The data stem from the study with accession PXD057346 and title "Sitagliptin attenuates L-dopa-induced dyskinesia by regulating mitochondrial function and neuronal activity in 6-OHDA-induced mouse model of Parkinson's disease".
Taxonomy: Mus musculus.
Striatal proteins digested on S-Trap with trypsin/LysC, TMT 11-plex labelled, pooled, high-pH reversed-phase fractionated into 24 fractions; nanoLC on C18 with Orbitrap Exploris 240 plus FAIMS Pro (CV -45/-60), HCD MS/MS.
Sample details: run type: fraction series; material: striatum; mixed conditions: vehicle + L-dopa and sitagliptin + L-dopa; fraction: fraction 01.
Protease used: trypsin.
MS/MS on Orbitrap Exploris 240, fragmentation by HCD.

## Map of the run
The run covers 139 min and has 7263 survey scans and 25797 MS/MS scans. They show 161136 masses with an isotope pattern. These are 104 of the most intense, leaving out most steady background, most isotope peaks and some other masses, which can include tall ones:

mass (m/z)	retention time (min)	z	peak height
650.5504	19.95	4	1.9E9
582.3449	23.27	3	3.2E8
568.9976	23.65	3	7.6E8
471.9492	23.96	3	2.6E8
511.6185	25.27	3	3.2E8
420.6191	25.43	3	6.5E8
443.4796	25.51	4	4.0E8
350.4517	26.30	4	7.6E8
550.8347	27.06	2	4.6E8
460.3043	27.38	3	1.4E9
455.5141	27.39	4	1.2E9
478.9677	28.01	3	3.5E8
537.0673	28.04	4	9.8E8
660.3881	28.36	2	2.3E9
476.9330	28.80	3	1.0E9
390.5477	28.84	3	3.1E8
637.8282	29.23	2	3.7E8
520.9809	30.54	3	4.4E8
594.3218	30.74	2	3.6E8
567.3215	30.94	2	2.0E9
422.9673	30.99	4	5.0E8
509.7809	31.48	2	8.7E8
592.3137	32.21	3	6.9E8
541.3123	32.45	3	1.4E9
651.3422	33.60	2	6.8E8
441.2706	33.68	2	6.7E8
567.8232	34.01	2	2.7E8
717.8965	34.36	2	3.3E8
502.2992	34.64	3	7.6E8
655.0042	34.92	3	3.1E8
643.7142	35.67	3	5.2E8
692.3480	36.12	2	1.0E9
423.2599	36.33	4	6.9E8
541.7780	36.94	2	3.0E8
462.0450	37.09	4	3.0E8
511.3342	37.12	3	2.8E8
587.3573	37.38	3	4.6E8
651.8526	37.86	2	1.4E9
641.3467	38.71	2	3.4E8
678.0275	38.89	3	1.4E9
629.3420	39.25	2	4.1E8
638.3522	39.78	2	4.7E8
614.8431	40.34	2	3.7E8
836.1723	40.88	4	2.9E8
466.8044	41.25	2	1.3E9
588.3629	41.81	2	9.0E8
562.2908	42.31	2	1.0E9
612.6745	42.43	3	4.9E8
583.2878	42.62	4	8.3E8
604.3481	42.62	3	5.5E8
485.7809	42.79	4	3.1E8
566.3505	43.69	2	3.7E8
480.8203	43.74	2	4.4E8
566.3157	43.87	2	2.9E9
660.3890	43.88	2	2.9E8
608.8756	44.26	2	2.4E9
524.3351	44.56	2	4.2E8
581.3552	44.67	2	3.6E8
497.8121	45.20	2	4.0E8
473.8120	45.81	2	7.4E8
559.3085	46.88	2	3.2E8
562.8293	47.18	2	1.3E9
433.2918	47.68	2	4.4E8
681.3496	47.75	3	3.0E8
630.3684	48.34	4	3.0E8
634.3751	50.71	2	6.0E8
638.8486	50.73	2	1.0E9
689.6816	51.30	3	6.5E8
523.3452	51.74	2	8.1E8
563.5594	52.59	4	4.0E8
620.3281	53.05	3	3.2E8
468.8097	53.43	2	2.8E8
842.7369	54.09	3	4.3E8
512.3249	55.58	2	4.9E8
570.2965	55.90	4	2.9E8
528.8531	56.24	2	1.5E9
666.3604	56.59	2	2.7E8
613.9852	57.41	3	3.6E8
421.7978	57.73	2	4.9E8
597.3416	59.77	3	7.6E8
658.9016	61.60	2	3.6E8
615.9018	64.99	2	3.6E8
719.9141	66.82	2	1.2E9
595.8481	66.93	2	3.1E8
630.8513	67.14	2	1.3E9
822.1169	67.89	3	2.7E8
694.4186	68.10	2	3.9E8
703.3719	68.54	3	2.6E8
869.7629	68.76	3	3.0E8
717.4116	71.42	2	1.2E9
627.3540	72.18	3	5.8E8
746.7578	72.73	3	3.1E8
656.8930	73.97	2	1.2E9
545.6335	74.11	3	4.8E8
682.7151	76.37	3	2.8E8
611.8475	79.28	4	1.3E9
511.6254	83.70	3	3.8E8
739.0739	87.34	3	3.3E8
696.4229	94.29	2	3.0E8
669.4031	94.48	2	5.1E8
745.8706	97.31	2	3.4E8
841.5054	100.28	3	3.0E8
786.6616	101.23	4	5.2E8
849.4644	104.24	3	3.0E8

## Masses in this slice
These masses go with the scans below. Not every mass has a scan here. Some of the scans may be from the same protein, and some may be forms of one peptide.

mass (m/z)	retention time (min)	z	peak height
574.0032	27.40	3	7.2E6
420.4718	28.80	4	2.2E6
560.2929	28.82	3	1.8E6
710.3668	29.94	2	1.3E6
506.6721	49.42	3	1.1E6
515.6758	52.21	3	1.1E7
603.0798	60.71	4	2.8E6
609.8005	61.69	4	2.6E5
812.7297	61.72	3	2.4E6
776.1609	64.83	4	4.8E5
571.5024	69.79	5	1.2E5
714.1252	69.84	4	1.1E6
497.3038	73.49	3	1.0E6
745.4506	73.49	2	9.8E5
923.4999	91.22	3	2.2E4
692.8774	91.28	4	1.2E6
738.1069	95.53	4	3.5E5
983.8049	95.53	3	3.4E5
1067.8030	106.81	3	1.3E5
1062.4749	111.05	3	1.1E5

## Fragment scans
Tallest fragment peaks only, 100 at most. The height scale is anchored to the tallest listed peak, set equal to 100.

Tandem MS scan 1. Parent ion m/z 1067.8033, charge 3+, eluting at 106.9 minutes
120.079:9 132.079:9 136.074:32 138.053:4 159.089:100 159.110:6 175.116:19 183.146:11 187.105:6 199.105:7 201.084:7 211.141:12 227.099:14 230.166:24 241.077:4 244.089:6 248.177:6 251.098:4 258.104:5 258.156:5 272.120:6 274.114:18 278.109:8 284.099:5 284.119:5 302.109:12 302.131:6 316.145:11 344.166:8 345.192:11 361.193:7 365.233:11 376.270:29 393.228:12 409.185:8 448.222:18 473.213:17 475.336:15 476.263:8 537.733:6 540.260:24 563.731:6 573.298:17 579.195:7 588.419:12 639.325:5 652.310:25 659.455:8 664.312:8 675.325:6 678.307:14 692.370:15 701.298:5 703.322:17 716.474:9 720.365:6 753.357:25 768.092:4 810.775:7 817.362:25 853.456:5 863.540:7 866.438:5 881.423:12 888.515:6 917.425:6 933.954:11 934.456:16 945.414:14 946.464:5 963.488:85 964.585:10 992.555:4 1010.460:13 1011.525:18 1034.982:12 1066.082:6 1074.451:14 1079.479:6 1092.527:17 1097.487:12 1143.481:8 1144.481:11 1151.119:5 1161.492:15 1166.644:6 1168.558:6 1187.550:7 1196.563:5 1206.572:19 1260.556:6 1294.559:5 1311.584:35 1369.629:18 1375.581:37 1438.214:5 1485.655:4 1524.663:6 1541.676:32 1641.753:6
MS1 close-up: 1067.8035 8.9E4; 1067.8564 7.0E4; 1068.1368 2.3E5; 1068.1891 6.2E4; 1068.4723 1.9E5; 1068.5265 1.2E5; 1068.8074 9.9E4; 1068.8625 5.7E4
Sequence: (+229.16)-YM(+15.99)YNQESVDWVGDYNEPLTGFSWR, probability 99%
Protein: Atlastin-1 (Atl1, Q8BH66)
Annotation: y_1 (175.116), y_2 (361.193), y_3 (448.222), y_5 (652.310), y_6 (753.357), y_7 (866.438), y_8 (963.488), y_9 (1092.527), y_10 (1206.572), y_11 (1369.629), y_13 (1541.676), b_1 (393.228), b_2 (540.260), b_3 (703.322), b_4 (817.362), b_5 (945.414), b_6 (1074.451), b_7 (1161.492), b_8 (1260.556), b_9 (1375.581), y_2-NH3 (344.166), y_8-NH3 (946.464), y_13-NH3 (1524.663), b_2-CH4SO (476.263), b_3-CH4SO (639.325), b_5-CH4SO (881.423), b_6-CH4SO (1010.460), b_7-CH4SO (1097.487), b_7-H2O (1143.481), b_8-CH4SO (1196.563), b_9-CH4SO (1311.584), a_1 (365.233), a_3 (675.325), a_5 (917.425), int(SV-CO) (159.110), int(PL-CO) (183.146), int(SV) (187.105), int(EP-CO) (199.105), int(PL) (211.141), int(EP) (227.099), int(NE) (244.089), int(QE) (258.104), int(VGD) (272.120), int(SW) (274.114), int(YN) (278.109), int(SVD-H2O) (284.119), int(DW) (302.109), int(SVD) (302.131), int(ESV) (316.145), F immonium (120.079), Y immonium (136.074), W immonium (159.089), intact tag (230.166), b_7-H2O isotope (1144.481)

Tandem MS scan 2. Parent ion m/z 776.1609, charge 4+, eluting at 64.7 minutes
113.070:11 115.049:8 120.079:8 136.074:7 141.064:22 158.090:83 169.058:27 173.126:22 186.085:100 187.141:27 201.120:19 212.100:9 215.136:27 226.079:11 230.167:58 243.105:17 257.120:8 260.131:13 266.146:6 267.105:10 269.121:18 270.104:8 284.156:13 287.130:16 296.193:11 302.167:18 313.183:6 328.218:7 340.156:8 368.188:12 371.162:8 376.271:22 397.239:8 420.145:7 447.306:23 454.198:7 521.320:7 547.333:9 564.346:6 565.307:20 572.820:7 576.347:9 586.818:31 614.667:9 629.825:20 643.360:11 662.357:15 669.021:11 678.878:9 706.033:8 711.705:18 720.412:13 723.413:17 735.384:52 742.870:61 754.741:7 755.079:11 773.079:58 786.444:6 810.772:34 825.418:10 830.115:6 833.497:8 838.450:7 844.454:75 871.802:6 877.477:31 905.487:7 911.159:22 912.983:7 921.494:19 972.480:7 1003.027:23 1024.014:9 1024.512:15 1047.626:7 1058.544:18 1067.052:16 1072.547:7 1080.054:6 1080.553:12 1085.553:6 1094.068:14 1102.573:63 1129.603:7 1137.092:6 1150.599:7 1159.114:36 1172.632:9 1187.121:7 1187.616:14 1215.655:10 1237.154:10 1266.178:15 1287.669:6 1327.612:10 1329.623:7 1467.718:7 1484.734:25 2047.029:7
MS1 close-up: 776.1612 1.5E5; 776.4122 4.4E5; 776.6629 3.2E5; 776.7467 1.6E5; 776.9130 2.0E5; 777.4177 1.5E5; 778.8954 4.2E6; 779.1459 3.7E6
Sequence: NAGQTVTIIAQYK(+229.16)PEEYSRFEAK(+229.16), probability 99%
Protein: Disks large homolog 4 (Dlg4, Q62108)
Annotation: y_1 (376.271), y_2 (447.306), y_3 (576.347), y_4 (723.413), y_7 (1129.603), y_7(2+) (565.307), y_8(2+) (629.825), y_10 (1484.734), y_10(2+) (742.870), y_11(2+) (921.494), y_11(3+) (614.667), y_12(2+) (1003.027), y_12(3+) (669.021), y_13(2+) (1067.052), y_13(3+) (711.705), y_14(2+) (1102.573), y_14(3+) (735.384), y_15(2+) (1159.114), y_15(3+) (773.079), y_16(2+) (1215.655), y_16(3+) (810.772), y_17(2+) (1266.178), y_17(3+) (844.454), y_18(3+) (877.477), y_19(3+) (911.159), b_2 (186.085), b_3 (243.105), b_4 (371.162), y_10-NH3 (1467.718), y_11-NH3(2+) (912.983), y_13-NH3(2+) (1058.544), y_14-NH3(2+) (1094.068), y_15-NH3(2+) (1150.599), b_2-NH3 (169.058), b_3-NH3 (226.079), b_5-H2O (454.198), b_11-NH3 (1080.553), a_2 (158.090), int(TV-CO) (173.126), int(TI-CO) (187.141), int(TV) (201.120), int(TI) (215.136), int(AGQ) (257.120), int(GQT-H2O) (269.121), int(TVT-H2O) (284.156), int(GQT) (287.130), int(TVT) (302.167), int(IAQ) (313.183), int(TII) (328.218), int(YK(+229.16)) (521.320), int(AQYK(+229.16)) (720.412), F immonium (120.079), Y immonium (136.074), intact tag (230.167)

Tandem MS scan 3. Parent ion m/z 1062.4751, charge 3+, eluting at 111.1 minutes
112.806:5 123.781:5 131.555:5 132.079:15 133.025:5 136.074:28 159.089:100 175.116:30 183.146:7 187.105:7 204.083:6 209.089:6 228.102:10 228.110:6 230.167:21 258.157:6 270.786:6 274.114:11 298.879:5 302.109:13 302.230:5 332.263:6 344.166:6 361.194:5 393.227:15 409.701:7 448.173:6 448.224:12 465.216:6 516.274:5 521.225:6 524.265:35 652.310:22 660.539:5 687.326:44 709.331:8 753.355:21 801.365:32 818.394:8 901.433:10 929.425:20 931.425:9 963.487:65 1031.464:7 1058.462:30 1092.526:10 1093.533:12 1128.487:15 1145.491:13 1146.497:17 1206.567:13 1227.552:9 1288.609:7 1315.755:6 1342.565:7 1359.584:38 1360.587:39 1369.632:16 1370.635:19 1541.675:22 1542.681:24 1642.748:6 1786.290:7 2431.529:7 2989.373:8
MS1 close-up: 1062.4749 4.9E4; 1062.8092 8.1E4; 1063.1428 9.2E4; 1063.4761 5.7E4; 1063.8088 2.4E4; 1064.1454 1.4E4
Against scan 1, the neutral mass is about 15.98 Da lighter. The peaks in common include scan 1's y_3, y_5, y_6, y_8, y_9, y_10, y_11 and y_13. Moved by the same mass: scan 1's b_2 to 524.265, b_3 to 687.326, b_4 to 801.365, b_5 to 929.425, b_6 to 1058.462.
Sequence: (+229.16)-YMYNQESVDWVGDYNEPLTGFSWR, probability 99%
Protein: Atlastin-1 (Atl1, Q8BH66)
Annotation: y_1 (175.116), y_2 (361.194), y_3 (448.224), y_5 (652.310), y_6 (753.355), y_8 (963.487), y_9 (1092.526), y_10 (1206.567), y_11 (1369.632), y_13 (1541.675), b_1 (393.227), b_2 (524.265), b_3 (687.326), b_4 (801.365), b_5 (929.425), b_6 (1058.462), b_7 (1145.491), b_9 (1359.584), y_2-NH3 (344.166), b_9-NH3 (1342.565), a_5 (901.433), int(SV) (187.105), int(SW) (274.114), int(DW) (302.109), int(PLTGF) (516.274), Y immonium (136.074), W immonium (159.089), intact tag (230.167), y_9 isotope (1093.533), b_7 isotope (1146.497), b_9 isotope (1360.587), y_11 isotope (1370.635), y_13 isotope (1542.681)

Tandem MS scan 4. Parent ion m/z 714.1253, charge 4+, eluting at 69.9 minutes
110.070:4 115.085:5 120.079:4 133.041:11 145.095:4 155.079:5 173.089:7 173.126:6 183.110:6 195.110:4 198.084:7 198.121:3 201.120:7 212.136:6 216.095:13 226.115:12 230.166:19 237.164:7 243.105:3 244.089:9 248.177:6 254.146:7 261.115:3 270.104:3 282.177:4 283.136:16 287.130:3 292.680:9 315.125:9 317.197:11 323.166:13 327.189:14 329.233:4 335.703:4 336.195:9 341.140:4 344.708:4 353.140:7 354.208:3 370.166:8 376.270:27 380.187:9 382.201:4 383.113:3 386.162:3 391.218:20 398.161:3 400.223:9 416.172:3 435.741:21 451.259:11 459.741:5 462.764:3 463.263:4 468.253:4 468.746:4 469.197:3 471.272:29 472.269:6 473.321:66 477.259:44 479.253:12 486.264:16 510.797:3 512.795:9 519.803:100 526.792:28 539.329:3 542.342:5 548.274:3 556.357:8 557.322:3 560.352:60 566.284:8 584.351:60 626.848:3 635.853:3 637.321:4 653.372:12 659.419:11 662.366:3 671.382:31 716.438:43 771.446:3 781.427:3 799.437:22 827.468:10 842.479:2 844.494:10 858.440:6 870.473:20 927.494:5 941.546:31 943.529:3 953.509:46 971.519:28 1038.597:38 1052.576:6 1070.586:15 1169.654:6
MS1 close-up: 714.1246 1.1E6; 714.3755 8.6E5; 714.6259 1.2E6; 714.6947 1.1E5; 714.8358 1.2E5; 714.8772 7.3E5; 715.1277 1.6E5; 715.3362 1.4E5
Sequence: (+229.16)-SPGLSQATVVTAAGDAC(+57.02)PPQGVSPK(+229.16), probability 99%
Protein: TBC1 domain family member 10A (Tbc1d10a, P58802)
Annotation: y_1 (376.270), y_2 (473.321), y_2(2+) (237.164), y_3 (560.352), y_4 (659.419), y_5 (716.438), y_6 (844.494), y_7 (941.546), y_8 (1038.597), y_8(2+) (519.803), b_1 (317.197), b_3 (471.272), b_4 (584.351), b_5 (671.382), b_6 (799.437), b_7 (870.473), b_8 (971.519), b_9 (1070.586), b_10 (1169.654), y_3-H2O (542.342), y_6-NH3 (827.468), y_7-NH3(2+) (462.764), y_8-H2O(2+) (510.797), b_5-H2O (653.372), b_6-H2O (781.427), b_8-H2O (953.509), b_9-H2O (1052.576), a_4 (556.357), a_6 (771.446), a_7 (842.479), a_8 (943.529), int(AT-CO) (145.095), int(PG) (155.079), int(AT) (173.089), int(LS-CO) (173.126), int(LS-H2O) (183.110), int(PP) (195.110), int(SQ-H2O) (198.084), int(PQ-CO) (198.121), int(LS) (201.120), int(SQ) (216.095), int(PQ) (226.115), int(AGD) (244.089), int(PQG) (283.136), int(SQA) (287.130), int(AAGD) (315.125), int(PPQ) (323.166), int(PPQG) (380.187), int(PQGV) (382.201), int(PPQGV) (479.253), int(PPQGVS) (566.284), C(cam) immonium (133.041), intact tag (230.166)

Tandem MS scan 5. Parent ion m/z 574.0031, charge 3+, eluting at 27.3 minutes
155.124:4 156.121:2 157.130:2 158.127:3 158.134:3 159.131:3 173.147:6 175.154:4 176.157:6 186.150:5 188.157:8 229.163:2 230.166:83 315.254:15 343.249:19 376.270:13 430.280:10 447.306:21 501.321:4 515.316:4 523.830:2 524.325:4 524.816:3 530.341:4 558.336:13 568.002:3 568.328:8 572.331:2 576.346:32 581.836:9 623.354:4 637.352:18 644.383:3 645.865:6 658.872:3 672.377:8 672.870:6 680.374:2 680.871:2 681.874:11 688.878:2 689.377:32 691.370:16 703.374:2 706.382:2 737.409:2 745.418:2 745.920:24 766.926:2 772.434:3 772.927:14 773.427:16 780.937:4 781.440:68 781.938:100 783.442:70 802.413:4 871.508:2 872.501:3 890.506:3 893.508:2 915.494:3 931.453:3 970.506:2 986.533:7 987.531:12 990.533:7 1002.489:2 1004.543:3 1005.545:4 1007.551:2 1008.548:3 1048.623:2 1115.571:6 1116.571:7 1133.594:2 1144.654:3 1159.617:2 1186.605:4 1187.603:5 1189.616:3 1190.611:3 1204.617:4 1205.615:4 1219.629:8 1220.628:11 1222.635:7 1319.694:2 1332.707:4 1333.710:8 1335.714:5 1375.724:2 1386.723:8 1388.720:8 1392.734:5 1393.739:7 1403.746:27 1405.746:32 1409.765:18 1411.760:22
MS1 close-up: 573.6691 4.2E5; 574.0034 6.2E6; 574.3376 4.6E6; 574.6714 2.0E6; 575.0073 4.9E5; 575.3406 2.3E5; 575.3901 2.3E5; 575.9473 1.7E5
Sequence: (+229.16)-LSQNK(+229.16)DEAK(+229.16), probability 99%
Protein: Poly [ADP-ribose] polymerase 1 (Parp1, P11103)
Annotation: y_1 (376.270), y_2 (447.306), y_3 (576.346), y_4 (691.370), y_5 (1048.623), y_5(2+) (524.816), y_6(2+) (581.836), y_7(2+) (645.865), y_8(2+) (689.377), b_1 (343.249), b_2 (430.280), b_3 (558.336), b_4 (672.377), b_5(2+) (515.316), b_6 (1144.654), b_7(2+) (637.352), b_8(2+) (672.870), y_8-H2O(2+) (680.374), y_8-NH3(2+) (680.871), a_1 (315.254), a_3 (530.341), a_4 (644.383), precursor-H2O(3+) (568.002), precursor-NH3(3+) (568.328), intact tag (230.166)

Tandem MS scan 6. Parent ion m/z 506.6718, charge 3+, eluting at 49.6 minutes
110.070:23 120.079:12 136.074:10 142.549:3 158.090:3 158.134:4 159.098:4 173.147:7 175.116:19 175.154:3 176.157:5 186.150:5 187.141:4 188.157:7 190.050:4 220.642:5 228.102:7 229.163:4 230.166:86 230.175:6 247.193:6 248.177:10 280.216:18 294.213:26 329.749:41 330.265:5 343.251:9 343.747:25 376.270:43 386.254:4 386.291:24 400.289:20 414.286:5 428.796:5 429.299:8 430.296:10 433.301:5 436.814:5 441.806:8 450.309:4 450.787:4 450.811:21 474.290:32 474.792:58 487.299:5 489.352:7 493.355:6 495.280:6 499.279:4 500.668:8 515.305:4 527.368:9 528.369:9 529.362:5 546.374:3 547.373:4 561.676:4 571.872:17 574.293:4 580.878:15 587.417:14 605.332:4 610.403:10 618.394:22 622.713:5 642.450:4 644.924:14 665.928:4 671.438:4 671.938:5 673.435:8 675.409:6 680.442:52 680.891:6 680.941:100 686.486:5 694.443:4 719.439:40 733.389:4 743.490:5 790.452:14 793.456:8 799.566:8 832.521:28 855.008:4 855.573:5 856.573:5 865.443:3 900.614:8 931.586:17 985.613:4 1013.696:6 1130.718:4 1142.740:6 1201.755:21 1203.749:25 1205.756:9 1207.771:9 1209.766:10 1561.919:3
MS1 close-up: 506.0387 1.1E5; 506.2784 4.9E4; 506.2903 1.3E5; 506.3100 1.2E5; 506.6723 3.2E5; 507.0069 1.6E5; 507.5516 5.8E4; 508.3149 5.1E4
Sequence: (+229.16)-K(+229.16)VLTLEK(+229.16), probability 99%
Protein: General receptor for phosphoinositides 1-associated scaffold protein (Tamalin, Q9JJA9) (or a close relative)
Annotation: y_1 (376.270), y_3 (618.394), y_4 (719.439), y_5 (832.521), y_6 (931.586), b_1 (587.417), b_1(2+) (294.213), b_2 (686.486), b_2(2+) (343.747), b_3 (799.566), b_3(2+) (400.289), b_4 (900.614), b_4(2+) (450.811), b_5 (1013.696), b_6 (1142.740), b_6(2+) (571.872), y_2-H2O (487.299), b_4-H2O(2+) (441.806), precursor-H2O(3+) (500.668), intact tag (230.166)

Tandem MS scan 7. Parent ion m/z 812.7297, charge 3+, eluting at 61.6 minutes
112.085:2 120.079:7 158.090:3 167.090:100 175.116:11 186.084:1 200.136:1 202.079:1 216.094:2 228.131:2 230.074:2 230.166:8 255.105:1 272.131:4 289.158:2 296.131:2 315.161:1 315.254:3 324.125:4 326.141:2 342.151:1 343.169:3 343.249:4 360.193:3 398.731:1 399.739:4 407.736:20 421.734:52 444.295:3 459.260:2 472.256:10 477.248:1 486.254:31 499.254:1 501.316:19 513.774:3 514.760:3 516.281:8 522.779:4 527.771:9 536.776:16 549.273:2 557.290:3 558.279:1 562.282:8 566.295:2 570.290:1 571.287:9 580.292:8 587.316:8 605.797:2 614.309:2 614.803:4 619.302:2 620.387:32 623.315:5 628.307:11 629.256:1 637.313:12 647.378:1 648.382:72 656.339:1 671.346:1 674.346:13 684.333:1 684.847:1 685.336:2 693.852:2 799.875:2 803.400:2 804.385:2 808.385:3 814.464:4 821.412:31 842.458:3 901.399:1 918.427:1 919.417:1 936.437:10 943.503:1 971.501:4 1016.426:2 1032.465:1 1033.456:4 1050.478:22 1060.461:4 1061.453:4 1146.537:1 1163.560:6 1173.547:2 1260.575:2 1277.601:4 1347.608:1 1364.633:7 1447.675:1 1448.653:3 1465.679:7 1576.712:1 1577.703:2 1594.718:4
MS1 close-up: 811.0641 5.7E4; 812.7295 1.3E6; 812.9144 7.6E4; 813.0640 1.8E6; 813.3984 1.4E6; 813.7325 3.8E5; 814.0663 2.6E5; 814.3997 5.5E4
Sequence: (+229.16)-LTGFH(+57.02)ETSNINDFSAGVANR, probability 90%
Protein: Glutamine synthetase (Glul, P15105)
Annotation: y_1 (175.116), y_2 (289.158), y_3 (360.193), y_4 (459.260), y_5 (516.281), y_6 (587.316), y_7 (674.346), y_8 (821.412), y_9 (936.437), y_10 (1050.478), y_11 (1163.560), y_12 (1277.601), y_13 (1364.633), y_14 (1465.679), y_15 (1594.718), b_1 (343.249), b_2 (444.295), b_3 (501.316), b_4 (648.382), b_5 (842.458), b_5(2+) (421.734), b_6 (971.501), b_6(2+) (486.254), b_7(2+) (536.776), b_8(2+) (580.292), b_9(2+) (637.313), b_10(2+) (693.852), b_12(2+) (808.385), y_1-NH3 (158.090), y_2-NH3 (272.131), y_3-NH3 (343.169), y_5-NH3 (499.254), y_6-NH3 (570.290), y_7-H2O (656.339), y_8-H2O (803.400), y_8-NH3 (804.385), y_9-H2O (918.427), y_9-NH3 (919.417), y_10-H2O (1032.465), y_10-NH3 (1033.456), y_11-NH3 (1146.537), y_12-NH3 (1260.575), y_13-NH3 (1347.608), y_14-H2O (1447.675), y_14-NH3 (1448.653), y_15-H2O (1576.712), y_15-NH3 (1577.703), b_6-H2O(2+) (477.248), b_7-H2O(2+) (527.771), b_8-H2O(2+) (571.287), b_9-H2O(2+) (628.307), b_10-H2O(2+) (684.847), b_10-NH3(2+) (685.336), b_12-NH3(2+) (799.875), a_1 (315.254), a_4 (620.387), a_5 (814.464), a_6 (943.503), int(AN) (186.084), int(NI-CO) (200.136), int(SN) (202.079), int(SAG) (216.094), int(NI) (228.131), int(ND) (230.074), int(H(+57.02)E-CO) (296.131), int(SNI) (315.161), int(H(+57.02)E) (324.125), int(FH(+57.02)) (342.151), R-NH3 immonium (112.085), F immonium (120.079), intact tag (230.166)

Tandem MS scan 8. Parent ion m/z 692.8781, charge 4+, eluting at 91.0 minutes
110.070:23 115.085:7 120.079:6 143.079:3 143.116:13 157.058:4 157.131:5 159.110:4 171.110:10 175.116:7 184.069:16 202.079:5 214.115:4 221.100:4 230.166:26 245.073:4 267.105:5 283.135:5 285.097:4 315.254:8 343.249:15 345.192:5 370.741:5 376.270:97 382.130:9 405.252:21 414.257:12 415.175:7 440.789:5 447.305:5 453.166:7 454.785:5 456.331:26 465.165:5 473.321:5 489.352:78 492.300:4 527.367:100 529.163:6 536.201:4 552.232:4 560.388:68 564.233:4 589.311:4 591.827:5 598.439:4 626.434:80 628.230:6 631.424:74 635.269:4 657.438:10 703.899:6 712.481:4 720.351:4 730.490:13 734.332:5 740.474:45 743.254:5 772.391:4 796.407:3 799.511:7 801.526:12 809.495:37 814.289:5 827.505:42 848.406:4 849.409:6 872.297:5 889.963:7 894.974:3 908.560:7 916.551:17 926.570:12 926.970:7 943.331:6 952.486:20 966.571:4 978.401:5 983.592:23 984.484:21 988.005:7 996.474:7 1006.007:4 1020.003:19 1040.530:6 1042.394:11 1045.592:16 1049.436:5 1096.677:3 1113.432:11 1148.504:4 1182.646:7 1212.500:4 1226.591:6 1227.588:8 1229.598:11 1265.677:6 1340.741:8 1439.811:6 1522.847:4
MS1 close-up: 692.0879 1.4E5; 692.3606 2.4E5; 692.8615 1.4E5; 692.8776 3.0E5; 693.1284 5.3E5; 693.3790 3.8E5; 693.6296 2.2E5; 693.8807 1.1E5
Sequence: (+229.16)-ILAVNSVGLEDVM(+15.99)HEDAVAALK(+229.16), probability 99%
Protein: Disks large homolog 4 (Dlg4, Q62108)
Annotation: y_1 (376.270), y_2 (489.352), y_3 (560.388), y_4 (631.424), y_5 (730.490), y_6 (801.526), y_7 (916.551), y_8 (1045.592), y_9 (1182.646), y_9(2+) (591.827), y_12(2+) (772.391), b_1 (343.249), b_2 (456.331), b_3 (527.367), b_4 (626.434), b_5 (740.474), b_6 (827.505), b_7 (926.570), b_8 (983.592), b_9 (1096.677), b_11 (1340.741), b_12 (1439.811), b_15(2+) (926.970), b_16(2+) (984.484), b_17(2+) (1020.003), y_10-CH4SO (1265.677), y_17-H2O(2+) (1006.007), b_6-H2O (809.495), b_7-H2O (908.560), b_8-NH3 (966.571), b_13-CH4SO (1522.847), a_1 (315.254), a_4 (598.439), a_5 (712.481), a_6 (799.511), int(AA-CO) (115.085), int(AA) (143.079), int(AV-CO) (143.116), int(AV) (171.110), int(NS-H2O) (184.069), int(NS) (202.079), int(VN) (214.115), int(ED) (245.073), int(HE) (267.105), int(M(+15.99)H) (285.097), int(HED) (382.130), int(GLED) (415.175), int(HEDA) (453.166), int(M(+15.99)HED) (529.163), H immonium (110.070), intact tag (230.166)

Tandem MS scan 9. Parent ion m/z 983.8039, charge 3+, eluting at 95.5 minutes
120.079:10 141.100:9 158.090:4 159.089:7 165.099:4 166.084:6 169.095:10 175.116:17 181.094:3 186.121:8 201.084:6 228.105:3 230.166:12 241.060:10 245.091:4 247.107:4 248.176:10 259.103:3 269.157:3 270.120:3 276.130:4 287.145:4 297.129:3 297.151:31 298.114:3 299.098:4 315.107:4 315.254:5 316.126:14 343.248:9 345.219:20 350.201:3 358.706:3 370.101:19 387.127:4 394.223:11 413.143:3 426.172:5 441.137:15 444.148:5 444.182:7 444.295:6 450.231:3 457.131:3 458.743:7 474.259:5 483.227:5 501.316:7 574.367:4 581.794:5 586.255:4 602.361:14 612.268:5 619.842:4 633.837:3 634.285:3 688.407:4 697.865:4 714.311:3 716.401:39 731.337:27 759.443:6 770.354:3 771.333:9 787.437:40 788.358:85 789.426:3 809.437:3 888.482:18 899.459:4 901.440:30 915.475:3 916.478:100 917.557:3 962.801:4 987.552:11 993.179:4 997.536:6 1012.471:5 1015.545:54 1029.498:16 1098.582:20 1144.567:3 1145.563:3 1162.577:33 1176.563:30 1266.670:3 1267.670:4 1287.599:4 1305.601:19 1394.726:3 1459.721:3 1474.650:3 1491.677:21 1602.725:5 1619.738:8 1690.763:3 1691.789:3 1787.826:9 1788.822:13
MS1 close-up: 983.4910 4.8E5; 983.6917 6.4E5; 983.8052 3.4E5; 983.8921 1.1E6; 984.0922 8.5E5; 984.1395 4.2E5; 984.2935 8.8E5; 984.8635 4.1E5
Sequence: (+229.16)-ITGTNAEVM(+15.99)PAQWEFQIGPC(+57.02)EGIR, probability 99%
Protein: Glutamine synthetase (Glul, P15105)
Annotation: y_1 (175.116), y_3 (345.219), y_4 (474.259), y_5 (634.285), y_6 (731.337), y_7 (788.358), y_8 (901.440), y_9 (1029.498), y_10 (1176.563), y_11 (1305.601), y_12 (1491.677), y_13 (1619.738), y_14 (1690.763), y_15 (1787.826), b_1 (343.248), b_2 (444.295), b_3 (501.316), b_4 (602.361), b_5 (716.401), b_6 (787.437), b_7 (916.478), b_8 (1015.545), b_9 (1162.577), y_1-NH3 (158.090), y_6-NH3 (714.311), y_7-H2O (770.354), y_7-NH3 (771.333), y_9-NH3 (1012.471), y_11-H2O (1287.599), y_12-NH3 (1474.650), b_7-NH3 (899.459), b_8-H2O (997.536), b_9-CH4SO (1098.582), b_9-H2O (1144.567), b_11-CH4SO (1266.670), b_12-CH4SO (1394.726), a_1 (315.254), a_4 (574.367), a_5 (688.407), a_6 (759.443), a_7 (888.482), a_8 (987.552), int(PA-CO) (141.100), int(PA) (169.095), int(AE) (201.084), int(M(+15.99)P) (245.091), int(VM(+15.99)) (247.107), int(FQ) (276.130), int(PAQ) (297.151), int(WE-H2O) (298.114), int(GPC(+57.02)) (315.107), int(WE) (316.126), int(PC(+57.02)E) (387.127), int(QWE-H2O) (426.172), int(GPC(+57.02)E) (444.148), int(QWE) (444.182), int(PAQW) (483.227), int(PAQWE) (612.268), F immonium (120.079), W immonium (159.089), intact tag (230.166), b_9-H2O isotope (1145.563), b_11-CH4SO isotope (1267.670), y_15 isotope (1788.822)

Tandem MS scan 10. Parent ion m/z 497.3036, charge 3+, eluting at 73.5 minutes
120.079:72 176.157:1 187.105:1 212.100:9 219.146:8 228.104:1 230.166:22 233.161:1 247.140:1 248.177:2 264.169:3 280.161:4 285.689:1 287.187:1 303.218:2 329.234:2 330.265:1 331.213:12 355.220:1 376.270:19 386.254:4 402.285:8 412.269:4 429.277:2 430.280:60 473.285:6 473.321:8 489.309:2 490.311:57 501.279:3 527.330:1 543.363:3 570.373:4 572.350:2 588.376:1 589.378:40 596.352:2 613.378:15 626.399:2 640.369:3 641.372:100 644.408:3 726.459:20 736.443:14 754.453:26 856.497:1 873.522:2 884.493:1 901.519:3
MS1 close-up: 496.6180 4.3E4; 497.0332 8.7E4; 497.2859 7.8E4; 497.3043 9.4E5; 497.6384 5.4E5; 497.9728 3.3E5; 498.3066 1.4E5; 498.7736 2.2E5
Sequence: (+229.16)-TVPNIFVNK(+229.16), probability 99%
Protein: Thioredoxin reductase 3 (Txnrd3, Q99MD6)
Annotation: y_1 (376.270), y_2 (490.311), y_3 (589.378), y_4 (736.443), b_1 (331.213), b_2 (430.280), b_3 (527.330), b_4 (641.372), b_5 (754.453), b_6 (901.519), y_2-NH3 (473.285), y_3-NH3 (572.350), b_2-H2O (412.269), b_6-NH3 (884.493), a_1 (303.218), a_2 (402.285), a_4 (613.378), a_5 (726.459), a_6 (873.522), int(PN) (212.100), int(FV-CO) (219.146), int(FV) (247.140), F immonium (120.079), intact tag (230.166)

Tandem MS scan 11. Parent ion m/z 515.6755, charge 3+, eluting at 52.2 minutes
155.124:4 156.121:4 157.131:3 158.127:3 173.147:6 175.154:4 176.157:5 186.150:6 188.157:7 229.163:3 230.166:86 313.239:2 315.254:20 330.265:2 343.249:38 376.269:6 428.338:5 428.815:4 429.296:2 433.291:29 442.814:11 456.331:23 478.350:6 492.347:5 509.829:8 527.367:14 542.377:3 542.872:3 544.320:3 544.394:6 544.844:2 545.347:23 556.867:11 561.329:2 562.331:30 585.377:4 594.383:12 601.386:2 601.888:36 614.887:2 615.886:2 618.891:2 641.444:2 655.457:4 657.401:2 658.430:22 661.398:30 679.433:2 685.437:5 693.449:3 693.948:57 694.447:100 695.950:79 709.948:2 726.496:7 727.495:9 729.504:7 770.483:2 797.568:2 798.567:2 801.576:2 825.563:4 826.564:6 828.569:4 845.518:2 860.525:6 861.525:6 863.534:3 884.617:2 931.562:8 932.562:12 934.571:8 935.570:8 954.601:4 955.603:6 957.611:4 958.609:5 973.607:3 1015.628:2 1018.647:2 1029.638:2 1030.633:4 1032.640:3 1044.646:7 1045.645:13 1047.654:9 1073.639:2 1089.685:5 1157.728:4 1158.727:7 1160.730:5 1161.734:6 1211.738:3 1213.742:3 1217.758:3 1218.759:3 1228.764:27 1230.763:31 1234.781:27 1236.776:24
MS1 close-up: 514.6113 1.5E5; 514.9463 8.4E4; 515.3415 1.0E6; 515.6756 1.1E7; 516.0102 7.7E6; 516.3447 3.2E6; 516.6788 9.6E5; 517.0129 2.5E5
Sequence: (+229.16)-LIAK(+229.16)VEGK(+229.16), probability 99%
Protein: Eukaryotic translation initiation factor 5 (Eif5, P59325)
Annotation: y_1 (376.269), y_2 (433.291), y_3 (562.331), y_4 (661.398), y_5 (1018.647), y_5(2+) (509.829), y_6 (1089.685), y_6(2+) (545.347), y_7(2+) (601.888), b_1 (343.249), b_2 (456.331), b_3 (527.367), b_4 (884.617), b_4(2+) (442.814), b_5(2+) (492.347), b_6(2+) (556.867), b_7(2+) (585.377), y_3-H2O (544.320), a_1 (315.254), a_2 (428.338), int(IAK(+229.16)) (542.377), int(IAK(+229.16)V) (641.444), int(AK(+229.16)VE) (657.401), intact tag (230.166)

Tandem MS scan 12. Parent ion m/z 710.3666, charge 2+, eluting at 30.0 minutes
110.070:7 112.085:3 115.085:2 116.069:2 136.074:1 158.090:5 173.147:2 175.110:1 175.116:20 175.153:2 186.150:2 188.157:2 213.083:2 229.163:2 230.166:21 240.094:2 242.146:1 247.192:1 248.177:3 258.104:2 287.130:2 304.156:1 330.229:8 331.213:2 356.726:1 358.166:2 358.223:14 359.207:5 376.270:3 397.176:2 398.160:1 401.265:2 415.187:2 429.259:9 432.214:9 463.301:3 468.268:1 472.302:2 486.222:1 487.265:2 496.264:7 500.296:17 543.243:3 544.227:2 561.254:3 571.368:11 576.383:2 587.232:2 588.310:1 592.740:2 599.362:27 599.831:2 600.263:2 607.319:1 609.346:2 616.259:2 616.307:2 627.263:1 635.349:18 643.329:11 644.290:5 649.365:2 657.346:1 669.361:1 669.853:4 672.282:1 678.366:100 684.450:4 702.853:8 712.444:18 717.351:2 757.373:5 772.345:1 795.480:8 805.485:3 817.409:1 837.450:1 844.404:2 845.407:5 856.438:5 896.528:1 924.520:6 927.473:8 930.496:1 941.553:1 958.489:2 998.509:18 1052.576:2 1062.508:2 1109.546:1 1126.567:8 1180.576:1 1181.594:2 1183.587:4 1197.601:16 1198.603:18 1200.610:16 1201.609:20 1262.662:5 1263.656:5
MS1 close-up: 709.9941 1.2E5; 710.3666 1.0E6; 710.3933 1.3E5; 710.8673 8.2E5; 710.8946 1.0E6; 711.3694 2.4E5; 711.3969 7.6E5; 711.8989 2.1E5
Sequence: (+229.16)-QAAVLM(+15.99)EQER, probability 99%
Protein: Splicing factor 3B subunit 2 (Sf3b2, Q3UJB0)
Annotation: y_1 (175.116), y_2 (304.156), y_3 (432.214), y_4 (561.254), y_9 (1062.508), b_1 (358.223), b_2 (429.259), b_3 (500.296), b_4 (599.362), b_5 (712.444), y_1-NH3 (158.090), y_2-NH3 (287.130), y_3-NH3 (415.187), y_4-H2O (543.243), y_4-NH3 (544.227), y_5-CH4SO (644.290), y_6-CH4SO (757.373), y_7-CH4SO (856.438), y_8-CH4SO (927.473), y_9-CH4SO (998.509), b_6-CH4SO (795.480), b_7-CH4SO (924.520), b_8-CH4SO (1052.576), a_1 (330.229), a_2 (401.265), a_3 (472.302), a_4 (571.368), a_5 (684.450), precursor-CH4SO(2+) (678.366), int(AAV) (242.146), R-NH3 immonium (112.085), intact tag (230.166)
Likely interfering peptide: (+229.16)-EQETQISK(+229.16)/2 at m/z 710.90, with y_1 (376.270), y_2 (463.301), b_2 (487.265), y_3 (576.383), b_3 (616.307), b_4 (717.351), y_5 (805.485), b_5 (845.407), b_6 (958.489)

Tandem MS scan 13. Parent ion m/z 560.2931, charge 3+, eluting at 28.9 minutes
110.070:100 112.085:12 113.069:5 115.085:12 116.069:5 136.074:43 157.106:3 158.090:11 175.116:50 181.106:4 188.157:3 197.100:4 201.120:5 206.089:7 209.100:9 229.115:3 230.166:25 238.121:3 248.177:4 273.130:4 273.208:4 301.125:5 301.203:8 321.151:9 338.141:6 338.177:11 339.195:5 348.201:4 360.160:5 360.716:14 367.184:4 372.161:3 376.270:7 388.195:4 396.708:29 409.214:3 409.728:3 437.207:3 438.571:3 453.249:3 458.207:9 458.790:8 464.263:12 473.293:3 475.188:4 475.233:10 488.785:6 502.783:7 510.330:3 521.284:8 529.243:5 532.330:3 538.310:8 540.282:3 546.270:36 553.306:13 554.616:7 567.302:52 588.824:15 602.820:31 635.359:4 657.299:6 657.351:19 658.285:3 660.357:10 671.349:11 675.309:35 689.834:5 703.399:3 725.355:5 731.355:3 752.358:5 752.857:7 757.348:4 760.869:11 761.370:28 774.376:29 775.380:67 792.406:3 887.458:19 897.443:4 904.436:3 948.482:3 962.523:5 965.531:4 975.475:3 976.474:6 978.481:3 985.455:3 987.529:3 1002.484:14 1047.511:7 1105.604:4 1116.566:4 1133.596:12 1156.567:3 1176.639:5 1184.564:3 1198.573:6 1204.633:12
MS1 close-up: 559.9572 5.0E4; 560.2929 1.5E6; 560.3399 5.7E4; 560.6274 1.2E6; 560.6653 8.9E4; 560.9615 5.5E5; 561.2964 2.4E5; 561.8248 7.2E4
Sequence: (+229.16)-AYGRDIVEAHYR, probability 99%
Protein: Glutamine synthetase (Glul, P15105)
Annotation: y_1 (175.116), y_2 (338.177), y_3 (475.233), y_3(2+) (238.121), y_4 (546.270), y_5 (675.309), y_6 (774.376), y_7 (887.458), y_8 (1002.484), y_11(2+) (689.834), b_1 (301.203), b_2 (464.263), b_3 (521.284), b_4(2+) (339.195), b_5 (792.406), b_5(2+) (396.708), b_6(2+) (453.249), b_7(2+) (502.783), b_8 (1133.596), b_8(2+) (567.302), b_9 (1204.633), b_9(2+) (602.820), b_10(2+) (671.349), y_1-H2O (157.106), y_1-NH3 (158.090), y_2-NH3 (321.151), y_3-NH3 (458.207), y_4-NH3 (529.243), y_5-H2O (657.299), y_5-NH3 (658.285), y_6-NH3 (757.348), y_8-NH3 (985.455), y_10-NH3 (1198.573), b_4-NH3 (660.357), b_5-NH3 (775.380), b_5-NH3(2+) (388.195), b_7-NH3 (987.529), b_8-NH3 (1116.566), a_1 (273.208), a_8 (1105.604), a_9 (1176.639), precursor-NH3(3+) (554.616), int(AH-CO) (181.106), int(DI-CO) (201.120), int(AH) (209.100), int(DI) (229.115), int(HY-CO) (273.130), int(HY) (301.125), int(EAH) (338.141), int(AHY) (372.161), int(VEAH) (437.207), H immonium (110.070), R-NH3 immonium (112.085), Y immonium (136.074), intact tag (230.166)

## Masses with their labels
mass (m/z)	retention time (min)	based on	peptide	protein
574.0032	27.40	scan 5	(+229.16)-LSQNK(+229.16)DEAK(+229.16)	Parp1
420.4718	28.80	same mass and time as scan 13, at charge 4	(+229.16)-AYGRDIVEAHYR	Glul
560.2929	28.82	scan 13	(+229.16)-AYGRDIVEAHYR	Glul
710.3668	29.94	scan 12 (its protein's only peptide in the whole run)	(+229.16)-QAAVLM(+15.99)EQER	Sf3b2 (rests on one peptide)
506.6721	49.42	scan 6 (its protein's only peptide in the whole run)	(+229.16)-K(+229.16)VLTLEK(+229.16)	Tamalin (or a close relative) (rests on one peptide)
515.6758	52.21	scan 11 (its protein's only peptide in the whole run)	(+229.16)-LIAK(+229.16)VEGK(+229.16)	Eif5 (rests on one peptide)
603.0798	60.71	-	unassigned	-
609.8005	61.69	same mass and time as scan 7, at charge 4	(+229.16)-LTGFH(+57.02)ETSNINDFSAGVANR	Glul
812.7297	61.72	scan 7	(+229.16)-LTGFH(+57.02)ETSNINDFSAGVANR	Glul
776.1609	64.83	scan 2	NAGQTVTIIAQYK(+229.16)PEEYSRFEAK(+229.16)	Dlg4
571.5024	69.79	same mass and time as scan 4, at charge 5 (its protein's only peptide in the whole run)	(+229.16)-SPGLSQATVVTAAGDAC(+57.02)PPQGVSPK(+229.16)	Tbc1d10a (rests on one peptide)
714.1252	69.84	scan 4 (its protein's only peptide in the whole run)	(+229.16)-SPGLSQATVVTAAGDAC(+57.02)PPQGVSPK(+229.16)	Tbc1d10a (rests on one peptide)
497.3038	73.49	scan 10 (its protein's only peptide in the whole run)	(+229.16)-TVPNIFVNK(+229.16)	Txnrd3 (rests on one peptide)
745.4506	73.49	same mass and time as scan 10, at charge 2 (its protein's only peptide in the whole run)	(+229.16)-TVPNIFVNK(+229.16)	Txnrd3 (rests on one peptide)
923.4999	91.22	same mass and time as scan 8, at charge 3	(+229.16)-ILAVNSVGLEDVM(+15.99)HEDAVAALK(+229.16)	Dlg4
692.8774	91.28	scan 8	(+229.16)-ILAVNSVGLEDVM(+15.99)HEDAVAALK(+229.16)	Dlg4
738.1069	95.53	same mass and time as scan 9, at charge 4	(+229.16)-ITGTNAEVM(+15.99)PAQWEFQIGPC(+57.02)EGIR	Glul
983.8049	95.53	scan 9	(+229.16)-ITGTNAEVM(+15.99)PAQWEFQIGPC(+57.02)EGIR	Glul
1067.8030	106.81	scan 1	(+229.16)-YM(+15.99)YNQESVDWVGDYNEPLTGFSWR	Atl1
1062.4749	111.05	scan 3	(+229.16)-YMYNQESVDWVGDYNEPLTGFSWR	Atl1

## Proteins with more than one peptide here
- Scans 2 and 8: 2 peptides of Disks large homolog 4 (Dlg4, Q62108). These scans cover residues 212-233 and 381-403 of its 724 residues.
- Scans 7, 9 and 13: 3 peptides of Glutamine synthetase (Glul, P15105). These scans cover residues 170-181, 190-213 and 300-319 of its 373 residues.